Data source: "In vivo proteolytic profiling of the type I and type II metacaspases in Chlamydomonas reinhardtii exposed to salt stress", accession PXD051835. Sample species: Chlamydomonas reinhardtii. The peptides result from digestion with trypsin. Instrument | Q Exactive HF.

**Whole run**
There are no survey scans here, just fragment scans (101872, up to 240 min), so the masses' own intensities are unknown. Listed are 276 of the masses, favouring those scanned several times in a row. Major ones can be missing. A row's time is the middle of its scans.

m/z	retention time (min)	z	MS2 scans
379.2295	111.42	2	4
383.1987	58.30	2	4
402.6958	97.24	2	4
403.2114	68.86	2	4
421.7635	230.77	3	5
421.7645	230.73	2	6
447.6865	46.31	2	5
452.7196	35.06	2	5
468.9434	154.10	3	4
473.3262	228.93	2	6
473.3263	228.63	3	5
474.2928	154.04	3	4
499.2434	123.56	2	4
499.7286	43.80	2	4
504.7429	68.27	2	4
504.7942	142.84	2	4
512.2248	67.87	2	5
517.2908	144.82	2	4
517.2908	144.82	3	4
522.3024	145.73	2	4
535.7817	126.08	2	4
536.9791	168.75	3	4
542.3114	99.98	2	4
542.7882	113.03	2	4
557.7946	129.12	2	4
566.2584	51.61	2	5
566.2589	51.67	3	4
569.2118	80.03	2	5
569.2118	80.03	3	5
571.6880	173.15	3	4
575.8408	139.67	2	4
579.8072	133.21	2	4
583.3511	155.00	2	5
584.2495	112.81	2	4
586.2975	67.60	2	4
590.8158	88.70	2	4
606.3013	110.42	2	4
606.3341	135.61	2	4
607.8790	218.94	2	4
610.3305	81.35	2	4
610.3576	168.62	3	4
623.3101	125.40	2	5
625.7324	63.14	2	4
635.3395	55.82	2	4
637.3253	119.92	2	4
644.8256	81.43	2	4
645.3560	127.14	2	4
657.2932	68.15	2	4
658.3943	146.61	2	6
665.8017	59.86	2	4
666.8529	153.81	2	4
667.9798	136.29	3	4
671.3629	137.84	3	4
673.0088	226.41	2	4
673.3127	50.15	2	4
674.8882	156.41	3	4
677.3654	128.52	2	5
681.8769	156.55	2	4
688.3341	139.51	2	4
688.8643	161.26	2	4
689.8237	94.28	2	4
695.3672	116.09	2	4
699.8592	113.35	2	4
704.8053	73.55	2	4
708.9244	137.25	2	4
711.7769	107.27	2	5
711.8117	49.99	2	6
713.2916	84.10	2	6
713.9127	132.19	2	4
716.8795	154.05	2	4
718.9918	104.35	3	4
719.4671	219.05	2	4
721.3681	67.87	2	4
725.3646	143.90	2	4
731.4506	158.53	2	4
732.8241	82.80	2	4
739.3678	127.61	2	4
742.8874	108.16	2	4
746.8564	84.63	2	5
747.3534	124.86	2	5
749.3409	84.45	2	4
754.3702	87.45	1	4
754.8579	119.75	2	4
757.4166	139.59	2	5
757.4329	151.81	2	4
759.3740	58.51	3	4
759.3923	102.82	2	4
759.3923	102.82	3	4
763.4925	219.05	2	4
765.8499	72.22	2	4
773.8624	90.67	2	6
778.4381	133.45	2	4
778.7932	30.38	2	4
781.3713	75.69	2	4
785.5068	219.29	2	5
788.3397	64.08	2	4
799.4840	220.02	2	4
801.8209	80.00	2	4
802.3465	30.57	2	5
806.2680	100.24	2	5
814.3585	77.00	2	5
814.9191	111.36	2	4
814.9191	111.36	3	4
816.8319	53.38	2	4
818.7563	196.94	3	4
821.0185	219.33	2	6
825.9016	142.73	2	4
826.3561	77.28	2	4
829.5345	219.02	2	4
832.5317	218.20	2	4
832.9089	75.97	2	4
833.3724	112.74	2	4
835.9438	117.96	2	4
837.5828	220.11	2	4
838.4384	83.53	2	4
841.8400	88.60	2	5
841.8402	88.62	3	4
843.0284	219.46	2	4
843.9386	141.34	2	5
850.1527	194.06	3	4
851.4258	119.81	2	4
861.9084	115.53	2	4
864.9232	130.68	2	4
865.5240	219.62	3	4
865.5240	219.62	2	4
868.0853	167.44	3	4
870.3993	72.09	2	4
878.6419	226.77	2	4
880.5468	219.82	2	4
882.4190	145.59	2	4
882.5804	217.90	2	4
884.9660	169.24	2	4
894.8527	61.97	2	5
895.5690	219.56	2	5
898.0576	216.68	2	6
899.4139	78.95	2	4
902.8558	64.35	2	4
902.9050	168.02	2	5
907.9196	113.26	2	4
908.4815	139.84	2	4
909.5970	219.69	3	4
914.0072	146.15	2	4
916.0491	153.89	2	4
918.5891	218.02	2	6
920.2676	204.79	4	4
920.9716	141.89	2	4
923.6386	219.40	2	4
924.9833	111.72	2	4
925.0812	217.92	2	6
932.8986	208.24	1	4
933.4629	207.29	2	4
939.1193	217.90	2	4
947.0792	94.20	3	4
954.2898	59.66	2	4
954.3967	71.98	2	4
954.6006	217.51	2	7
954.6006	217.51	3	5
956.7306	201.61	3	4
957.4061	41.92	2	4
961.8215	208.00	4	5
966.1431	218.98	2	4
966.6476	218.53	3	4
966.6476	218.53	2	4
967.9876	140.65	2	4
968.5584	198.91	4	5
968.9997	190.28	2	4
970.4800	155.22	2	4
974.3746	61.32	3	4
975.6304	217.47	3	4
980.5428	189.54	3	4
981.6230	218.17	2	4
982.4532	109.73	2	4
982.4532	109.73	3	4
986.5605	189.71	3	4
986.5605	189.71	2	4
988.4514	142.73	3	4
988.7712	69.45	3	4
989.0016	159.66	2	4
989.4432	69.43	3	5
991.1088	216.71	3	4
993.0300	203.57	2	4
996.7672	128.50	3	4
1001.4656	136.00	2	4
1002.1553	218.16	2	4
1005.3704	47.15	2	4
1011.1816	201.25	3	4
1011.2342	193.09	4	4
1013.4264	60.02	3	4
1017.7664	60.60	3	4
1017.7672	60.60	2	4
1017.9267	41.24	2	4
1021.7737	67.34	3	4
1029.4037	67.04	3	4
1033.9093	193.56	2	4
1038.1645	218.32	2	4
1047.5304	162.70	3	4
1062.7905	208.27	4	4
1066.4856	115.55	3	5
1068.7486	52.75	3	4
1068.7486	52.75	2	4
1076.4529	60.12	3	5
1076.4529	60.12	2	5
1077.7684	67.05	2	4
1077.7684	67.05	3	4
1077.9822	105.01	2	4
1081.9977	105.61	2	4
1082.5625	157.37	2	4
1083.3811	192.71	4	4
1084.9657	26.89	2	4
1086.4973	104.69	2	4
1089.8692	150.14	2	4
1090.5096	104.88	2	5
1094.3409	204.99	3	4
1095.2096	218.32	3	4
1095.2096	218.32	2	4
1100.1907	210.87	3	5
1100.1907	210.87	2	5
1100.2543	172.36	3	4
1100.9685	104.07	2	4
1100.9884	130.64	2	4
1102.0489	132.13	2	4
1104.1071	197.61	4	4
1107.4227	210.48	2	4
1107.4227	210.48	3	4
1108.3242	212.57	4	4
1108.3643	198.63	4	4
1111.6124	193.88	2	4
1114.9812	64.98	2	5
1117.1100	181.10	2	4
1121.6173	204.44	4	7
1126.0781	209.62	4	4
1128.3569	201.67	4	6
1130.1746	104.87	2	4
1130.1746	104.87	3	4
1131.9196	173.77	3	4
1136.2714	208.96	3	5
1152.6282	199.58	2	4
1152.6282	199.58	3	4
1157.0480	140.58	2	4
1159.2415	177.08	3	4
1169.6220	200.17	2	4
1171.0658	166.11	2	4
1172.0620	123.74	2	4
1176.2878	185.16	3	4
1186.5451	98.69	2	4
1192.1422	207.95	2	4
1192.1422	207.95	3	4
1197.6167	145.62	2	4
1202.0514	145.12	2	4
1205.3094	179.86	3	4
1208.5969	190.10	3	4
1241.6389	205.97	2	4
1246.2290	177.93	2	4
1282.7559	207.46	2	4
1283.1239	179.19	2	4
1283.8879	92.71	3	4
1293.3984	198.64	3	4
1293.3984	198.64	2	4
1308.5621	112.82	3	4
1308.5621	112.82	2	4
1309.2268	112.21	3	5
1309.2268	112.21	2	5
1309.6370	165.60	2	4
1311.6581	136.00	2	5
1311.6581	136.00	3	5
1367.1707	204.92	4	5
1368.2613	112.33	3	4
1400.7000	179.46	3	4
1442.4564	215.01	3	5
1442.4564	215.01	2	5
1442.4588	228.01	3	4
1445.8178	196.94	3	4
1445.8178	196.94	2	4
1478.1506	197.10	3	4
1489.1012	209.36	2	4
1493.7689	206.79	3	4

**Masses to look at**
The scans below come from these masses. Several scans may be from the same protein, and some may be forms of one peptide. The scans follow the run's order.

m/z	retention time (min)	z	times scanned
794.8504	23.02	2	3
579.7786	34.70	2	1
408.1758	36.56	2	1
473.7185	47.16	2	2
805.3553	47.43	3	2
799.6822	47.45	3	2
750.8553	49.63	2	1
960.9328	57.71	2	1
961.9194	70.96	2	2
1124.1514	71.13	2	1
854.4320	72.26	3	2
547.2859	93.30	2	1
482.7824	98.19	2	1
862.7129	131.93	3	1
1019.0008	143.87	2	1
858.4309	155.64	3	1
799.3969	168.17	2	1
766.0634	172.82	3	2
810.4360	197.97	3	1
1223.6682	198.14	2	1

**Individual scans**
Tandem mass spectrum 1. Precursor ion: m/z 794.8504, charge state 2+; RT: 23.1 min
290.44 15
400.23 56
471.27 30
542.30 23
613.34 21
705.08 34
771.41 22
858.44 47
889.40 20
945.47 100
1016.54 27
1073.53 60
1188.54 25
First choice: GGGNDDGASSSAAAAPQR
Estimated probability: 99%
Source protein: ABC transporter domain-containing protein (CHLRE_01g034950v5, A0A2K3E754)
Identified fragments: y3 (400.23), y4 (471.27), y5 (542.30), y6 (613.34), y8 (771.41), y9 (858.44), y10 (945.47), y12 (1073.53), y13 (1188.54)

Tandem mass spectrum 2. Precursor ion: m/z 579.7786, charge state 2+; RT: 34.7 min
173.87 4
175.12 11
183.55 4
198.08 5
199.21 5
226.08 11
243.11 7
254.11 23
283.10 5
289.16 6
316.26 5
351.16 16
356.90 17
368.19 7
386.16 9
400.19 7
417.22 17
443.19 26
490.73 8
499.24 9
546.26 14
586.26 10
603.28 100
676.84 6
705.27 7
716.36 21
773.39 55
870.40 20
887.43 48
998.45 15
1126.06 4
First choice: [+42.0106]-TQNGLGEQNR
Estimated probability: 99%
Source protein: Aminotransferase class I/classII large domain-containing protein (CHLRE_06g278249v5, A0A2K3DP99)
Identified fragments: y1 (175.12), int. QN (243.11), b2-H2O (254.11), y2 (289.16), b3 (386.16), y3-NH3 (400.19), y3 (417.22), b4 (443.19), y9-H2O^2 (499.24), y4 (546.26), y5-NH3 (586.26), y5 (603.28), y6 (716.36), y7 (773.39), b8 (870.40), y8 (887.43), y9-NH3 (998.45)

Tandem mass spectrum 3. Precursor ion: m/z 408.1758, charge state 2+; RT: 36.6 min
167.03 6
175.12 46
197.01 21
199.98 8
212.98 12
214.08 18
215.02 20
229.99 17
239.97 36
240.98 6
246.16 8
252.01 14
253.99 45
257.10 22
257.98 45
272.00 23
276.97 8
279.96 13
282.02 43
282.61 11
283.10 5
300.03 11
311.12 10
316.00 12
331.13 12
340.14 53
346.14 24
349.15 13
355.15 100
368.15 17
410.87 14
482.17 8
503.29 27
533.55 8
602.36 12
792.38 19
First choice: no reliable match

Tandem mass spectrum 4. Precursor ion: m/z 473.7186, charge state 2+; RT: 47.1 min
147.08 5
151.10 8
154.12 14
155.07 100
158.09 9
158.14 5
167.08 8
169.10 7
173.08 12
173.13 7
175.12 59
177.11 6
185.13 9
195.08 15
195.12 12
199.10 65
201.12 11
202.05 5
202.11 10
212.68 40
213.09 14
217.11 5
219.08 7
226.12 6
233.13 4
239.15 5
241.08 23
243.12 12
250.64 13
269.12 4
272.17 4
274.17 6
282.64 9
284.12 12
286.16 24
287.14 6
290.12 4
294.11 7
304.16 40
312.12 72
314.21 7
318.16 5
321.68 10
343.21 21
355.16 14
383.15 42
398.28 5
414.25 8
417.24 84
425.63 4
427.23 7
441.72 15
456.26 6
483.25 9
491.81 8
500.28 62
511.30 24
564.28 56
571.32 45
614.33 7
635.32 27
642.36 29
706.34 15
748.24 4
First choice: [-17.0265]-QEAAM[+15.9949]IER
Estimated probability: 99%
Source protein: Uncharacterized protein (CHLRE_10g428050v5, A0A2K3D9M9)
Identified fragments: y1-NH3 (158.09), y1 (175.12), a2 (213.09), int. AM[+15.9949] (219.08), b2 (241.08), y4-CH4SO^2 (250.64), y4^2 (282.64), a3 (284.12), y5-CH4SO^2 (286.16), y2-NH3 (287.14), int. AAM[+15.9949] (290.12), b3-H2O (294.11), y2 (304.16), b3 (312.12), y5^2 (318.16), a4 (355.16), b4 (383.15), y3 (417.24), p-CH4SO^2 (441.72), y4-CH4SO (500.28), y4 (564.28), y5-CH4SO (571.32), y5 (635.32), y6-CH4SO (642.36)

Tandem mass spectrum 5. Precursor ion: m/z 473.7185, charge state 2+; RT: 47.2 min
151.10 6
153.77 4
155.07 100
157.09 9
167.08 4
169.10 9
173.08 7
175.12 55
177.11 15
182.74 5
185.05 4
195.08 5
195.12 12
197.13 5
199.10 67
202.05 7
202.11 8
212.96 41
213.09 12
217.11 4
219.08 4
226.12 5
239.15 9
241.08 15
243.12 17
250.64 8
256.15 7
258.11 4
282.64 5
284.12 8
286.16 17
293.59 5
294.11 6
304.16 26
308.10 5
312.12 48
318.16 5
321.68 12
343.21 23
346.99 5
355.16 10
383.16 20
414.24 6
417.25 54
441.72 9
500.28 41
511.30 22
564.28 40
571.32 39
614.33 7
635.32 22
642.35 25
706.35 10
The same precursor as scan 4 and at about the same time. Recurring here: scan 4's b4, y1, y2, y3, y4, y4^2, y5 and y5^2.
First choice: [-17.0265]-QEAAM[+15.9949]IER
Estimated probability: 99%
Source protein: Uncharacterized protein (CHLRE_10g428050v5, A0A2K3D9M9)
Identified fragments: y1 (175.12), a2 (213.09), b2 (241.08), y4-CH4SO^2 (250.64), y4^2 (282.64), a3 (284.12), y5-CH4SO^2 (286.16), b3-H2O (294.11), y2 (304.16), b3 (312.12), y5^2 (318.16), a4 (355.16), b4 (383.16), y3 (417.25), p-CH4SO^2 (441.72), y4-CH4SO (500.28), y4 (564.28), y5-CH4SO (571.32), y5 (635.32), y6-CH4SO (642.35), y6 (706.35)

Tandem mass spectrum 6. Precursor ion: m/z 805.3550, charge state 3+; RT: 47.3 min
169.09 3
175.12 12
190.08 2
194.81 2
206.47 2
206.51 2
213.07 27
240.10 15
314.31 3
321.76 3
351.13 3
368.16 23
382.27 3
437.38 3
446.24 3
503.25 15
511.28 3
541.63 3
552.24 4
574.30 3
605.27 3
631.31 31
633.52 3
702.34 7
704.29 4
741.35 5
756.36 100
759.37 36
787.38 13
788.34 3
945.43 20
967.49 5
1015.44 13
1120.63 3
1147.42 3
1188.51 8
First choice: QQQPTGANGASDAGGEGEGAGAGAAER
Estimated probability: 90%
Source protein: DEAD box RNA helicase (CHLRE_16g683500v5, A0A2K3CUX2)
Identified fragments: y1 (175.12), b2-NH3 (240.10), b3-NH3 (368.16), y4 (446.24), y5 (503.25), y6 (574.30), y7 (631.31), y8 (702.34), y9-H2O (741.35), y9 (759.37), y11 (945.43), y24^2 (1015.44), y14 (1188.51)

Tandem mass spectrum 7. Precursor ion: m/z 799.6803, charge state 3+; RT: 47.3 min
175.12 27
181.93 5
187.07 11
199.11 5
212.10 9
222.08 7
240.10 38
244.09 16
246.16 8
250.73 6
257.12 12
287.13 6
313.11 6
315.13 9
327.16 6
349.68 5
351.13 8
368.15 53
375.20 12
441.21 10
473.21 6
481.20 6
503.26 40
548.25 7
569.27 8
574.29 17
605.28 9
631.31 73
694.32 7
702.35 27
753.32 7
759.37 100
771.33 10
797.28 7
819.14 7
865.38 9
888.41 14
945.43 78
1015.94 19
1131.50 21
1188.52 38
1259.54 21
Relative to scan 6, this peptide measures about 17.02 Da lighter. Recurring here: that scan's y1, y5, y6, y7, y8, y9, y11 and y14.
First choice: [-17.0265]-QQQPTGANGASDAGGEGEGAGAGAAER
Estimated probability: 99%
Source protein: DEAD box RNA helicase (CHLRE_16g683500v5, A0A2K3CUX2)
Identified fragments: y1 (175.12), int. DA (187.07), int. PT (199.11), a2 (212.10), b2-H2O (222.08), b2 (240.10), int. DAG (244.09), int. QQ (257.12), y2-NH3 (287.13), int. AGGE (315.13), int. QPT (327.16), b3-NH3 (351.13), b3 (368.15), y3 (375.20), int. PTGAN (441.21), y5 (503.26), b5-H2O (548.25), y6 (574.29), y7 (631.31), b7 (694.32), y8 (702.35), y9 (759.37), b9 (865.38), y10 (888.41), y11 (945.43), y13 (1131.50), y14 (1188.52)

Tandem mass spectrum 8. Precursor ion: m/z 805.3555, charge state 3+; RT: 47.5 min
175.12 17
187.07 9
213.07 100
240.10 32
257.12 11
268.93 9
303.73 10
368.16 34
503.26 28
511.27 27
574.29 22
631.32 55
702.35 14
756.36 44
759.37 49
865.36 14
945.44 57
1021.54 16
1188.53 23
The same precursor as scan 6 and at about the same time. Shared peaks include scan 6's y1, y5, y6, y7, y8, y9, y11 and y14.
First choice: QQQPTGANGASDAGGEGEGAGAGAAER
Estimated probability: 90%
Source protein: DEAD box RNA helicase (CHLRE_16g683500v5, A0A2K3CUX2)
Identified fragments: y1 (175.12), int. DA (187.07), b2-NH3 (240.10), b2 (257.12), b3-NH3 (368.16), y5 (503.26), y6 (574.29), y7 (631.32), y8 (702.35), y9 (759.37), y11 (945.44), y14 (1188.53)

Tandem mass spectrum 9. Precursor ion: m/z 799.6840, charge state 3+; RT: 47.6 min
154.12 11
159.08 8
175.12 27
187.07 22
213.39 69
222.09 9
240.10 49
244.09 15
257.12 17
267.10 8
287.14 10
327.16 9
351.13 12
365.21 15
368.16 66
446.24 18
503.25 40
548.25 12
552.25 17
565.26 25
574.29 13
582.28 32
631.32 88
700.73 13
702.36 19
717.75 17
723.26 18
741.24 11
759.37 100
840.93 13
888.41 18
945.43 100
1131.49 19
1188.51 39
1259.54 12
Same precursor as scan 7 and at about the same time. Shared peaks include that scan's y6, y7, y8, y9, y10, y11, y13 and y14.
First choice: [-17.0265]-QQQPTGANGASDAGGEGEGAGAGAAER
Estimated probability: 99%
Source protein: DEAD box RNA helicase (CHLRE_16g683500v5, A0A2K3CUX2)
Identified fragments: int. TG (159.08), y1 (175.12), int. DA (187.07), b2-H2O (222.09), b2 (240.10), int. DAG (244.09), int. QQ (257.12), y2-NH3 (287.14), int. QPT (327.16), b3-NH3 (351.13), b3 (368.16), y4 (446.24), y5 (503.25), b5-H2O (548.25), y6 (574.29), y7 (631.32), y8 (702.36), y9 (759.37), y10 (888.41), y11 (945.43), y13 (1131.49), y14 (1188.51), y15 (1259.54)

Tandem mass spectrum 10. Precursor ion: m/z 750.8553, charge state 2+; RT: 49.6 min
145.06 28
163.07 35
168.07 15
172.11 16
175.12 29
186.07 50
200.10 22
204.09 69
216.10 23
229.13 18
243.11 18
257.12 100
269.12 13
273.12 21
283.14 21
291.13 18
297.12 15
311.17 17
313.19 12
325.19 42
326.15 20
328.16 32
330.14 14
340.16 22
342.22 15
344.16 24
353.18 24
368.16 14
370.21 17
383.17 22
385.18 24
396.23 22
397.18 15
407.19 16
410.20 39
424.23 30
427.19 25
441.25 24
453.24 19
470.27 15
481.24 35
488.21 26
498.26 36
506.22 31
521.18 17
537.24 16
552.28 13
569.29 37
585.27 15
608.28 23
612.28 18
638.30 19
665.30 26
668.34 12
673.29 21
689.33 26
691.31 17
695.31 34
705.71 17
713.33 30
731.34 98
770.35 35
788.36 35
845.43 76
First choice: GAQAGLASGGPGAGTGGAGS
Estimated probability: 99%
Source protein: UDP-glucose 6-dehydrogenase (CHLRE_12g532450v5, A0A2K3D4X2)
Identified fragments: y2-H2O (145.06), y2 (163.07), int. AQ-CO (172.11), int. AQ (200.10), y3-H2O (216.10), a3 (229.13), int. GGAG (243.11), b3 (257.12), int. GGPG (269.12), y4-H2O (273.12), int. GPGA (283.14), y4 (291.13), int. AGLA (313.19), b4 (328.16), y5-H2O (330.14), b5-NH3 (368.16), int. QAGL (370.21), b5 (385.18), a6 (470.27), b6-NH3 (481.24), y7-H2O (488.21), b6 (498.26), y7 (506.22), b7-NH3 (552.28), b7 (569.29), y10-H2O (713.33), y10 (731.34), y11-H2O (770.35), y11 (788.36)

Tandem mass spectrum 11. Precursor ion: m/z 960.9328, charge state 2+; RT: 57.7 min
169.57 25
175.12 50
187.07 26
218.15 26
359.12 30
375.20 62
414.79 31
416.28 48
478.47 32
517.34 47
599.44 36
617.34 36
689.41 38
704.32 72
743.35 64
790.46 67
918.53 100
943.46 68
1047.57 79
First choice: DAGDQEEEEGATTATK[+70.0419]AK
Estimated probability: 90%
Source protein: Uncharacterized protein (CHLRE_10g428050v5, A0A2K3D9M9)
Identified fragments: b2 (187.07), y2 (218.15), b4 (359.12), y3 (416.28), y4 (517.34), y6 (689.41), y7 (790.46), y9 (918.53), y10 (1047.57)

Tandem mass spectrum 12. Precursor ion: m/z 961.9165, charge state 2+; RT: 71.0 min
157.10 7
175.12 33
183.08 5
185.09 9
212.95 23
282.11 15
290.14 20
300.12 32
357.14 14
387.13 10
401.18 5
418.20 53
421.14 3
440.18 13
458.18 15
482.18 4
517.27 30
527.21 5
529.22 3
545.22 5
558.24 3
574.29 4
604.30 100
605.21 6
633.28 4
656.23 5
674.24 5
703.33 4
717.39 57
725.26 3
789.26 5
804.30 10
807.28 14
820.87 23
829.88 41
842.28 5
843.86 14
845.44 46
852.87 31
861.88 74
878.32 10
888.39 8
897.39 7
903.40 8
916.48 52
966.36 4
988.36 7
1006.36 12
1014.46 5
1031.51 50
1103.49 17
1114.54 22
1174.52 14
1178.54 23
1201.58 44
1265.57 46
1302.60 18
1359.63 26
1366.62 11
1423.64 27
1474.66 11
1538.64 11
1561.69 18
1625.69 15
First choice: [+42.0106]-SAPSDGTSM[+15.9949]DAQLSVQDR
Estimated probability: 90%
Source protein: CTLH domain-containing protein (CHLRE_08g382515v5, A0A2K3DI48)
Identified fragments: int. PS-CO (157.10), y1 (175.12), b2-H2O (183.08), int. PS (185.09), int. PSD-H2O (282.11), y2 (290.14), int. PSD (300.12), int. PSDG (357.14), y3-NH3 (401.18), y3 (418.20), int. SM[+15.9949]DA (421.14), y4 (517.27), int. PSDGTS (545.22), y5 (604.30), y6 (717.39), y16-CH4SO^2 (829.88), y7 (845.44), y16-H2O^2 (852.87), y16^2 (861.88), y17-H2O^2 (888.39), y17^2 (897.39), y8 (916.48), y9 (1031.51), y10-CH4SO (1114.54), y10 (1178.54), y11-CH4SO (1201.58), y11 (1265.57), y12 (1366.62), y13 (1423.64), y14-CH4SO (1474.66), y15-CH4SO (1561.69), y15 (1625.69)

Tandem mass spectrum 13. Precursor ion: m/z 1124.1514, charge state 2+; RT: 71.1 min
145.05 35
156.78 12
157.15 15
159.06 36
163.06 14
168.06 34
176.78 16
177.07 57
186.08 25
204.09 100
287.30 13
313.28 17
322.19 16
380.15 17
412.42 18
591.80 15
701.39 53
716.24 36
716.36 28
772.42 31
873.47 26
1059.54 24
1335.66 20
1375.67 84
First choice: unknown

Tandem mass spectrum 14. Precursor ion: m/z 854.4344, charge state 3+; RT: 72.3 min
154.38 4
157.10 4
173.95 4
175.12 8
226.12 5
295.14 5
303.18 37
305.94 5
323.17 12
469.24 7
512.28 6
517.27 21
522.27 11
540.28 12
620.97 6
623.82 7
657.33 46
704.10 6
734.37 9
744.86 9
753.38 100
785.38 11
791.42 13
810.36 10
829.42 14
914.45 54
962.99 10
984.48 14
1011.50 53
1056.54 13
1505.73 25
First choice: GVAPGSAPPPPQPPQAQAQQPAADQR
Estimated probability: 90%
Source protein: HECT-type E3 ubiquitin transferase (CHLRE_07g312900v5, A0A2K3DIG8)
Identified fragments: b2 (157.10), y1 (175.12), int. PQ (226.12), y2 (303.18), int. PPQ (323.17), b6 (469.24), a7 (512.28), int. PPPPQ (517.27), b7-H2O (522.27), b7 (540.28), y6 (657.33), b9 (734.37), y14-NH3^2 (744.86), y14^2 (753.38), y7 (785.38), y17^2 (914.45), y18^2 (962.99), y9 (984.48), y19^2 (1011.50), b12 (1056.54), y14 (1505.73)

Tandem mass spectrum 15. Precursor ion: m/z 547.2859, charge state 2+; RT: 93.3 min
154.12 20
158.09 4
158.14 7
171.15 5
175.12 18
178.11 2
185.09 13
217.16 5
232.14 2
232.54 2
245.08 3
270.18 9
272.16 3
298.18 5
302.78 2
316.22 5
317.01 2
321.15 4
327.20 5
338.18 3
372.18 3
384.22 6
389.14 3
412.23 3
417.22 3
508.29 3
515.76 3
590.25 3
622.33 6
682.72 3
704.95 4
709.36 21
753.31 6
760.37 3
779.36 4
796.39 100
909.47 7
First choice: [+42.0106]-AAISSNGLYR
Estimated probability: 99%
Source protein: RPA43 OB domain-containing protein (CHLRE_02g086750v5, A0A2K3E0Y0)
Identified fragments: y1-NH3 (158.09), y1 (175.12), b2 (185.09), a3 (270.18), int. AIS (272.16), b3 (298.18), y2-NH3 (321.15), y2 (338.18), y5 (622.33), y6 (709.36), y7-NH3 (779.36), y7 (796.39), y8 (909.47)

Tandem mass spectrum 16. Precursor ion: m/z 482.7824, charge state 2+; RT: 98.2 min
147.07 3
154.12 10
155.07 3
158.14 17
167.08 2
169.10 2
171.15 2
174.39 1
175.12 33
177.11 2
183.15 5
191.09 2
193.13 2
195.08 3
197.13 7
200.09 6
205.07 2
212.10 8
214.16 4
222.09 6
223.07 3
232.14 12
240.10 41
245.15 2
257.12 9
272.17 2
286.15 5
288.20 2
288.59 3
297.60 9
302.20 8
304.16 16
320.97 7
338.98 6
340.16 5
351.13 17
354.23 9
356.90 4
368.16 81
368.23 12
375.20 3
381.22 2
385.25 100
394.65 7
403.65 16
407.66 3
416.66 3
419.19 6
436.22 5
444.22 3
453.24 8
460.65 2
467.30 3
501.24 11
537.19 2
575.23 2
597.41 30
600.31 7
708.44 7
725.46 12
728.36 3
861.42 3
First choice: [-17.0265]-QQQIVPIR
Estimated probability: 99%
Source protein: Methionine aminopeptidase (CHLRE_06g279750v5, A8J1Z0)
Identified fragments: y1 (175.12), int. VP (197.13), a2 (212.10), b2-H2O (222.09), b2-NH3 (223.07), b2 (240.10), int. QQ (257.12), y2 (288.20), a3 (340.16), b3-NH3 (351.13), b3 (368.16), y3-NH3 (368.23), y3 (385.25), y4-NH3 (467.30), y5 (597.41), y6-NH3 (708.44), y6 (725.46)

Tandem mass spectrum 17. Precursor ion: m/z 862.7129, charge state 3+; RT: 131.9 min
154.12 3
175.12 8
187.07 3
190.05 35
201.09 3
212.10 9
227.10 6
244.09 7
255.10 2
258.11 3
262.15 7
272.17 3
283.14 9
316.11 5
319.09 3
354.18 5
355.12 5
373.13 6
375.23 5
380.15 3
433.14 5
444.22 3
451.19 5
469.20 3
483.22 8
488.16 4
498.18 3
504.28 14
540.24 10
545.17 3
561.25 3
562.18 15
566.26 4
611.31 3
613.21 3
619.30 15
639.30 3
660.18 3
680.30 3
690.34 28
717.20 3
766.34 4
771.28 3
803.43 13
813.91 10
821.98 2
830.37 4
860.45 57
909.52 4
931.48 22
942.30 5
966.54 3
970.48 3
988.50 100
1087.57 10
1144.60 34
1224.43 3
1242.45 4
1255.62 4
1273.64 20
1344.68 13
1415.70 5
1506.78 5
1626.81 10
First choice: [+42.0106]-M[+15.9949]ENEDGPEPNAAEGVGAGLADEISR
Estimated probability: 99%
Source protein: Raptor N-terminal CASPase-like domain-containing protein (CHLRE_08g371957v5, A0A2K3DHD1)
Identified fragments: y1 (175.12), int. EG (187.07), b1 (190.05), int. AE (201.09), int. PN (212.10), int. PE (227.10), int. EN (244.09), b2-CH4SO (255.10), int. AEG (258.11), y2 (262.15), int. PNA (283.14), int. ADE (316.11), b2 (319.09), int. PNAA (354.18), int. ENE-H2O (355.12), int. ENE (373.13), y3 (375.23), b3 (433.14), int. PNAAE (483.22), b4-CH4SO (498.18), y4 (504.28), int. PNAAEG (540.24), b4 (562.18), y5 (619.30), b5-NH3 (660.18), y6 (690.34), b6-NH3 (717.20), y7 (803.43), y17^2 (813.91), y8 (860.45), y9 (931.48), y10 (988.50), y11 (1087.57), y12 (1144.60), b11 (1242.45), y13-H2O (1255.62), y13 (1273.64), y14 (1344.68), y15 (1415.70), y17 (1626.81)

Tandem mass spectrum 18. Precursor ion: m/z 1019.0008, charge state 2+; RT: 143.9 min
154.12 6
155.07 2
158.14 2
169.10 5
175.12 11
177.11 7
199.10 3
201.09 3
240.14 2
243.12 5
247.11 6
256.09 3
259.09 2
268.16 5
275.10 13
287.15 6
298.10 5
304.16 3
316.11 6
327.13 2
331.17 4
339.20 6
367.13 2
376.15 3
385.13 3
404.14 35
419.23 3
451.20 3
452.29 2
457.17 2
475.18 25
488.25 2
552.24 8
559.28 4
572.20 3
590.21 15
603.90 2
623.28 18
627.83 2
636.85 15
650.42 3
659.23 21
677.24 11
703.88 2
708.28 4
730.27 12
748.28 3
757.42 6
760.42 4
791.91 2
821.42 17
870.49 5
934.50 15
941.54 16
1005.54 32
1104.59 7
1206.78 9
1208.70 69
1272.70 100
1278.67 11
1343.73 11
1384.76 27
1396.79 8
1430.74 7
First choice: QYEADSAPAVALK[+70.0419]ATM[+15.9949]ER
Estimated probability: 90%
Source protein: Photosystem I reaction center subunit III, chloroplastic (PSAF, P12356)
Identified fragments: int. AP (169.10), y1 (175.12), int. EA (201.09), int. APA (240.14), int. PAV (268.16), b2-NH3 (275.10), int. EAD-H2O (298.10), y2 (304.16), int. EAD (316.11), int. APAV (339.20), b3-NH3 (404.14), y3 (451.20), int. PAVAL (452.29), b4-NH3 (475.18), y4-CH4SO (488.25), y4 (552.24), y5-CH4SO (559.28), b5-NH3 (590.21), y5 (623.28), y11^2 (636.85), int. PAVALK[+70.0419] (650.42), b6-NH3 (677.24), b7-NH3 (748.28), y6-CH4SO (757.42), y6 (821.42), y7 (934.50), y8-CH4SO (941.54), y8 (1005.54), y9 (1104.59), y11-CH4SO (1208.70), y11 (1272.70), y12 (1343.73), y13 (1430.74)

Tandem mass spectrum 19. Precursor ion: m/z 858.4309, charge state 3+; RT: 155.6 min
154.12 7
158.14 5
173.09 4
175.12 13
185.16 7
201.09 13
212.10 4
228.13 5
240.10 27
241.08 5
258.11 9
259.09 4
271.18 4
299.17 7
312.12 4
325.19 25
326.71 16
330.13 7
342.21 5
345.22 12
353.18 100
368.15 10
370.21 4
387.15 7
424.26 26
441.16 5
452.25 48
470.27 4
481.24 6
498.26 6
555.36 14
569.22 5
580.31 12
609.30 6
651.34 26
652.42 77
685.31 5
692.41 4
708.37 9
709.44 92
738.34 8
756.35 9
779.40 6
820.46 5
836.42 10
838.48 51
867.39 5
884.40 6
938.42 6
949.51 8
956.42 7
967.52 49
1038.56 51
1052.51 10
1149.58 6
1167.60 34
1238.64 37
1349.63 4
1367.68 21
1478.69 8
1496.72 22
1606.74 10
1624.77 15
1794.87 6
First choice: [-17.0265]-QQLVQAGAGIQEEAEAEEGPPLGLR
Estimated probability: 99%
Source protein: non-specific serine/threonine protein kinase (CHLRE_12g549800v5, A0A2K3D697)
Identified fragments: int. EA-CO (173.09), y1 (175.12), int. EA (201.09), a2 (212.10), int. VQ (228.13), b2 (240.10), int. QE (258.11), int. EE (259.09), y2-NH3 (271.18), int. VQA (299.17), int. EEA-H2O (312.12), a3 (325.19), y6^2 (326.71), int. EEA (330.13), y3 (345.22), b3 (353.18), int. AGIQ (370.21), int. QEE (387.15), a4 (424.26), b4 (452.25), y5 (555.36), b5 (580.31), b6 (651.34), y6 (652.42), y7-NH3 (692.41), b7 (708.37), y7 (709.44), b8 (779.40), y8-H2O (820.46), b9 (836.42), y8 (838.48), b10 (949.51), y9 (967.52), y10 (1038.56), y21-H2O^2 (1052.51), y11-H2O (1149.58), y11 (1167.60), y12 (1238.64), y13 (1367.68), y14-H2O (1478.69), y14 (1496.72), y15 (1624.77), y17 (1794.87)

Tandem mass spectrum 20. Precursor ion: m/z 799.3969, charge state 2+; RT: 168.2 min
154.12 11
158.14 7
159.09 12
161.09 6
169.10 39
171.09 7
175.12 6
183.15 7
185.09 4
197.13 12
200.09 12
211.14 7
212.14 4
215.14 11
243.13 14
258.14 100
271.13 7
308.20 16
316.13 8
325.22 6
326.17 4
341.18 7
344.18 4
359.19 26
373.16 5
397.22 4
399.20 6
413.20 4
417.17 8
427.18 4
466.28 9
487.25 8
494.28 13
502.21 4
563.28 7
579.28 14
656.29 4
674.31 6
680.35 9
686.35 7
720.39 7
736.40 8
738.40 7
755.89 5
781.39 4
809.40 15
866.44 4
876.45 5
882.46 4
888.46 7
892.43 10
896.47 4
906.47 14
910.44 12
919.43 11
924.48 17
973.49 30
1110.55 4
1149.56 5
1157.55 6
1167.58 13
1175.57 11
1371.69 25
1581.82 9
First choice: LETSPPLWWETPAA
Estimated probability: 99%
Source protein: Methionine aminopeptidase (CHLRE_06g279750v5, A8J1Z0)
Identified fragments: immonium W (159.09), y2 (161.09), int. PA (169.10), int. PL-CO (183.15), int. SP (185.09), int. PL (211.14), a2 (215.14), b2 (243.13), y3 (258.14), int. PPL (308.20), int. WE (316.13), b3-H2O (326.17), y4-H2O (341.18), b3 (344.18), y4 (359.19), int. WW (373.16), int. PLW (397.22), b4-H2O (413.20), int. WET (417.17), int. PPLW (494.28), int. WWE (502.21), y6-H2O (656.29), y6 (674.31), int. PPLWW (680.35), b7-H2O (720.39), b7 (738.40), int. PPLWWE (809.40), b8-H2O (906.47), b8 (924.48), y8 (973.49), b9 (1110.55), y10-H2O (1149.56), y10 (1167.58)

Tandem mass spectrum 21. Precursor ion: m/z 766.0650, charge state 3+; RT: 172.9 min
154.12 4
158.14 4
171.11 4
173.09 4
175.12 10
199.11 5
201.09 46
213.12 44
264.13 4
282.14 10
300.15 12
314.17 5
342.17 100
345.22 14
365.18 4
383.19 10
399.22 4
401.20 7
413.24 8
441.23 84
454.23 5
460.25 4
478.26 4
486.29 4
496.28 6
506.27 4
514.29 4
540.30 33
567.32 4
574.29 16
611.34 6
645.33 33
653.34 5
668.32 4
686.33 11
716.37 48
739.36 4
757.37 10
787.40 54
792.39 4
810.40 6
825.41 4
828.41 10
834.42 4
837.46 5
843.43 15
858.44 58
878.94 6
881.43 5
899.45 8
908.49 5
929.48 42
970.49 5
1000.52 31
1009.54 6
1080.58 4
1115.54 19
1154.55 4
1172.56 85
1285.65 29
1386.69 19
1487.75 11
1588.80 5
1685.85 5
First choice: VEGAASAAAAAAAAAAAAAAAAAAAAEGR
Estimated probability: 85%
Other candidates: other, 15%
Source protein: SHSP domain-containing protein (CHLRE_14g616400v5, A0A2K3CXM3)
Identified fragments: y1 (175.12), y6 (574.29), y7 (645.33), y8 (716.37), y9 (787.40), y10 (858.44), y11 (929.48), y12 (1000.52)

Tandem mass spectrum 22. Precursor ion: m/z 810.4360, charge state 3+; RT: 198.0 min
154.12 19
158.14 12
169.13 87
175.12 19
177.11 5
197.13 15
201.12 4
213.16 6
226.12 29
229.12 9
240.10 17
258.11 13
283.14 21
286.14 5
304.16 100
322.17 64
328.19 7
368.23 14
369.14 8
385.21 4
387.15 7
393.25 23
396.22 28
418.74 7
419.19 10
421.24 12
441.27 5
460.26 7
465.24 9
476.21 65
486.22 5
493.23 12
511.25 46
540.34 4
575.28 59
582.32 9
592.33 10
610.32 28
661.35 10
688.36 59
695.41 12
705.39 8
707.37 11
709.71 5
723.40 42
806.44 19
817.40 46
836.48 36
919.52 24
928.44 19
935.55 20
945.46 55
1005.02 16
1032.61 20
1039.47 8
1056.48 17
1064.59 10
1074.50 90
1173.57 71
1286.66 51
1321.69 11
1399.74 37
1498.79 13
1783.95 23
First choice: [-17.0265]-QIPVPQGIDVLLVEQEIVGDER
Estimated probability: 99%
Source protein: ABC transporter domain-containing protein (CHLRE_01g034950v5, A0A2K3E754)
Identified fragments: y1 (175.12), a2 (197.13), int. ID-CO (201.12), int. VL (213.16), int. PQ (226.12), int. ID (229.12), int. EQ-H2O (240.10), int. EQ (258.11), int. PQG (283.14), int. GID (286.14), y2 (304.16), b3 (322.17), int. IDV (328.19), int. EQE-H2O (369.14), int. GIDV (385.21), int. EQE (387.15), a4 (393.25), int. PQGI (396.22), y3 (419.19), b4 (421.24), int. IDVL (441.27), y4 (476.21), int. VEQE (486.22), int. PQGID (511.25), y5 (575.28), int. PQGIDV (610.32), y6 (688.36), y7 (817.40), y8-NH3 (928.44), y8 (945.46), y18^2 (1005.02), y9-H2O (1056.48), y9 (1074.50), y10 (1173.57), y11 (1286.66), y12 (1399.74), y16 (1783.95)

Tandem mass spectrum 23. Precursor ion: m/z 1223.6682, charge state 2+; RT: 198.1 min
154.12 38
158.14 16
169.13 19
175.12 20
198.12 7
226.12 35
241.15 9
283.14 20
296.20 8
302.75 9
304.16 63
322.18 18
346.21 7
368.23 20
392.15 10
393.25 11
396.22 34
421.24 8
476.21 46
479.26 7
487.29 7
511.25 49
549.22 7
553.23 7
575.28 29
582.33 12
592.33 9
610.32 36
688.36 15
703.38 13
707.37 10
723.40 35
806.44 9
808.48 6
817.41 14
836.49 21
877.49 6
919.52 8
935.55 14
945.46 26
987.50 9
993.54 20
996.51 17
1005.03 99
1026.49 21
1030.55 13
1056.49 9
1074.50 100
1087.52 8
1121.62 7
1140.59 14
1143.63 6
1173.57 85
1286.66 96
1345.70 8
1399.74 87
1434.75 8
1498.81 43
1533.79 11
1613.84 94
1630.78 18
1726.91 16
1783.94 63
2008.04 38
Relative to scan 22, the neutral mass is about 17.04 Da heavier. Recurring here: that scan's y7, y8, y9, y10, y11, y12, y16 and y18^2.
First choice: QIPVPQGIDVLLVEQEIVGDER
Estimated probability: 99%
Source protein: ABC transporter domain-containing protein (CHLRE_01g034950v5, A0A2K3E754)
Identified fragments: y1 (175.12), int. PQ-CO (198.12), int. PQ (226.12), int. PQG (283.14), y2 (304.16), b3-NH3 (322.18), int. PQGI (396.22), b4-NH3 (421.24), y4 (476.21), int. PVPQG (479.26), int. PQGID (511.25), y5 (575.28), int. PQGIDV (610.32), y6 (688.36), b7-NH3 (703.38), y7 (817.41), y8 (945.46), y18-NH3^2 (996.51), y18^2 (1005.03), b10-NH3 (1030.55), y9-H2O (1056.49), y9 (1074.50), y10 (1173.57), y11 (1286.66), y12 (1399.74), y13 (1498.81), y14 (1613.84), y15 (1726.91), y16 (1783.94)

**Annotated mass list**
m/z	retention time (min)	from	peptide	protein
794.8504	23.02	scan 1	GGGNDDGASSSAAAAPQR	ABC transporter domain-containing protein (A0A2K3E754)
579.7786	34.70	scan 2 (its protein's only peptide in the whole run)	[+42.0106]-TQNGLGEQNR	Aminotransferase class I/classII large domain-containing protein (A0A2K3DP99) (rests on one peptide)
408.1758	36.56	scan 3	unknown	-
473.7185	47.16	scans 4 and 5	[-17.0265]-QEAAM[+15.9949]IER	Uncharacterized protein (A0A2K3D9M9)
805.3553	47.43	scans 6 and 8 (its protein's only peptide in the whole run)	QQQPTGANGASDAGGEGEGAGAGAAER	DEAD box RNA helicase (A0A2K3CUX2) (rests on one peptide)
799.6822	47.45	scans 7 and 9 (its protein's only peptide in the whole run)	[-17.0265]-QQQPTGANGASDAGGEGEGAGAGAAER	DEAD box RNA helicase (A0A2K3CUX2) (rests on one peptide)
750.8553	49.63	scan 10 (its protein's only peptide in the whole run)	GAQAGLASGGPGAGTGGAGS	UDP-glucose 6-dehydrogenase (A0A2K3D4X2) (rests on one peptide)
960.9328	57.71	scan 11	DAGDQEEEEGATTATK[+70.0419]AK	Uncharacterized protein (A0A2K3D9M9)
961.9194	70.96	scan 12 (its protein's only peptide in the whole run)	[+42.0106]-SAPSDGTSM[+15.9949]DAQLSVQDR	CTLH domain-containing protein (A0A2K3DI48) (rests on one peptide)
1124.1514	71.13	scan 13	unknown	-
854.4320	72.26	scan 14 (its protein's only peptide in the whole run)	GVAPGSAPPPPQPPQAQAQQPAADQR	HECT-type E3 ubiquitin transferase (A0A2K3DIG8) (rests on one peptide)
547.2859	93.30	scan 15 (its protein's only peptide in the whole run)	[+42.0106]-AAISSNGLYR	RPA43 OB domain-containing protein (A0A2K3E0Y0) (rests on one peptide)
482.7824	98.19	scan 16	[-17.0265]-QQQIVPIR	Methionine aminopeptidase (A8J1Z0)
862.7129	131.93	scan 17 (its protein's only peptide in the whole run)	[+42.0106]-M[+15.9949]ENEDGPEPNAAEGVGAGLADEISR	Raptor N-terminal CASPase-like domain-containing protein (A0A2K3DHD1) (rests on one peptide)
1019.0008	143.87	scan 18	QYEADSAPAVALK[+70.0419]ATM[+15.9949]ER	PSAF
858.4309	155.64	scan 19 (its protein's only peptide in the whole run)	[-17.0265]-QQLVQAGAGIQEEAEAEEGPPLGLR	non-specific serine/threonine protein kinase (A0A2K3D697) (rests on one peptide)
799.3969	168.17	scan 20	LETSPPLWWETPAA	Methionine aminopeptidase (A8J1Z0)
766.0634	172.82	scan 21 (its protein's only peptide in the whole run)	VEGAASAAAAAAAAAAAAAAAAAAAAEGR	SHSP domain-containing protein (A0A2K3CXM3) (rests on one peptide)
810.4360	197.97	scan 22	[-17.0265]-QIPVPQGIDVLLVEQEIVGDER	ABC transporter domain-containing protein (A0A2K3E754)
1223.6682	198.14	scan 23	QIPVPQGIDVLLVEQEIVGDER	ABC transporter domain-containing protein (A0A2K3E754)

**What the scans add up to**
- Scans 1, 22 and 23: 2 peptides of ABC transporter domain-containing protein (CHLRE_01g034950v5, A0A2K3E754). These scans cover residues 232-253 and 476-493 of its 740 residues.
- Scans 4, 5 and 11: 2 peptides of Uncharacterized protein (CHLRE_10g428050v5, A0A2K3D9M9). These scans cover residues 271-278 and 1112-1129 of its 1144 residues.
- Scans 16 and 20: 2 peptides of Methionine aminopeptidase (CHLRE_06g279750v5, A8J1Z0). These scans cover residues 119-126 and 370-383 of its 383 residues.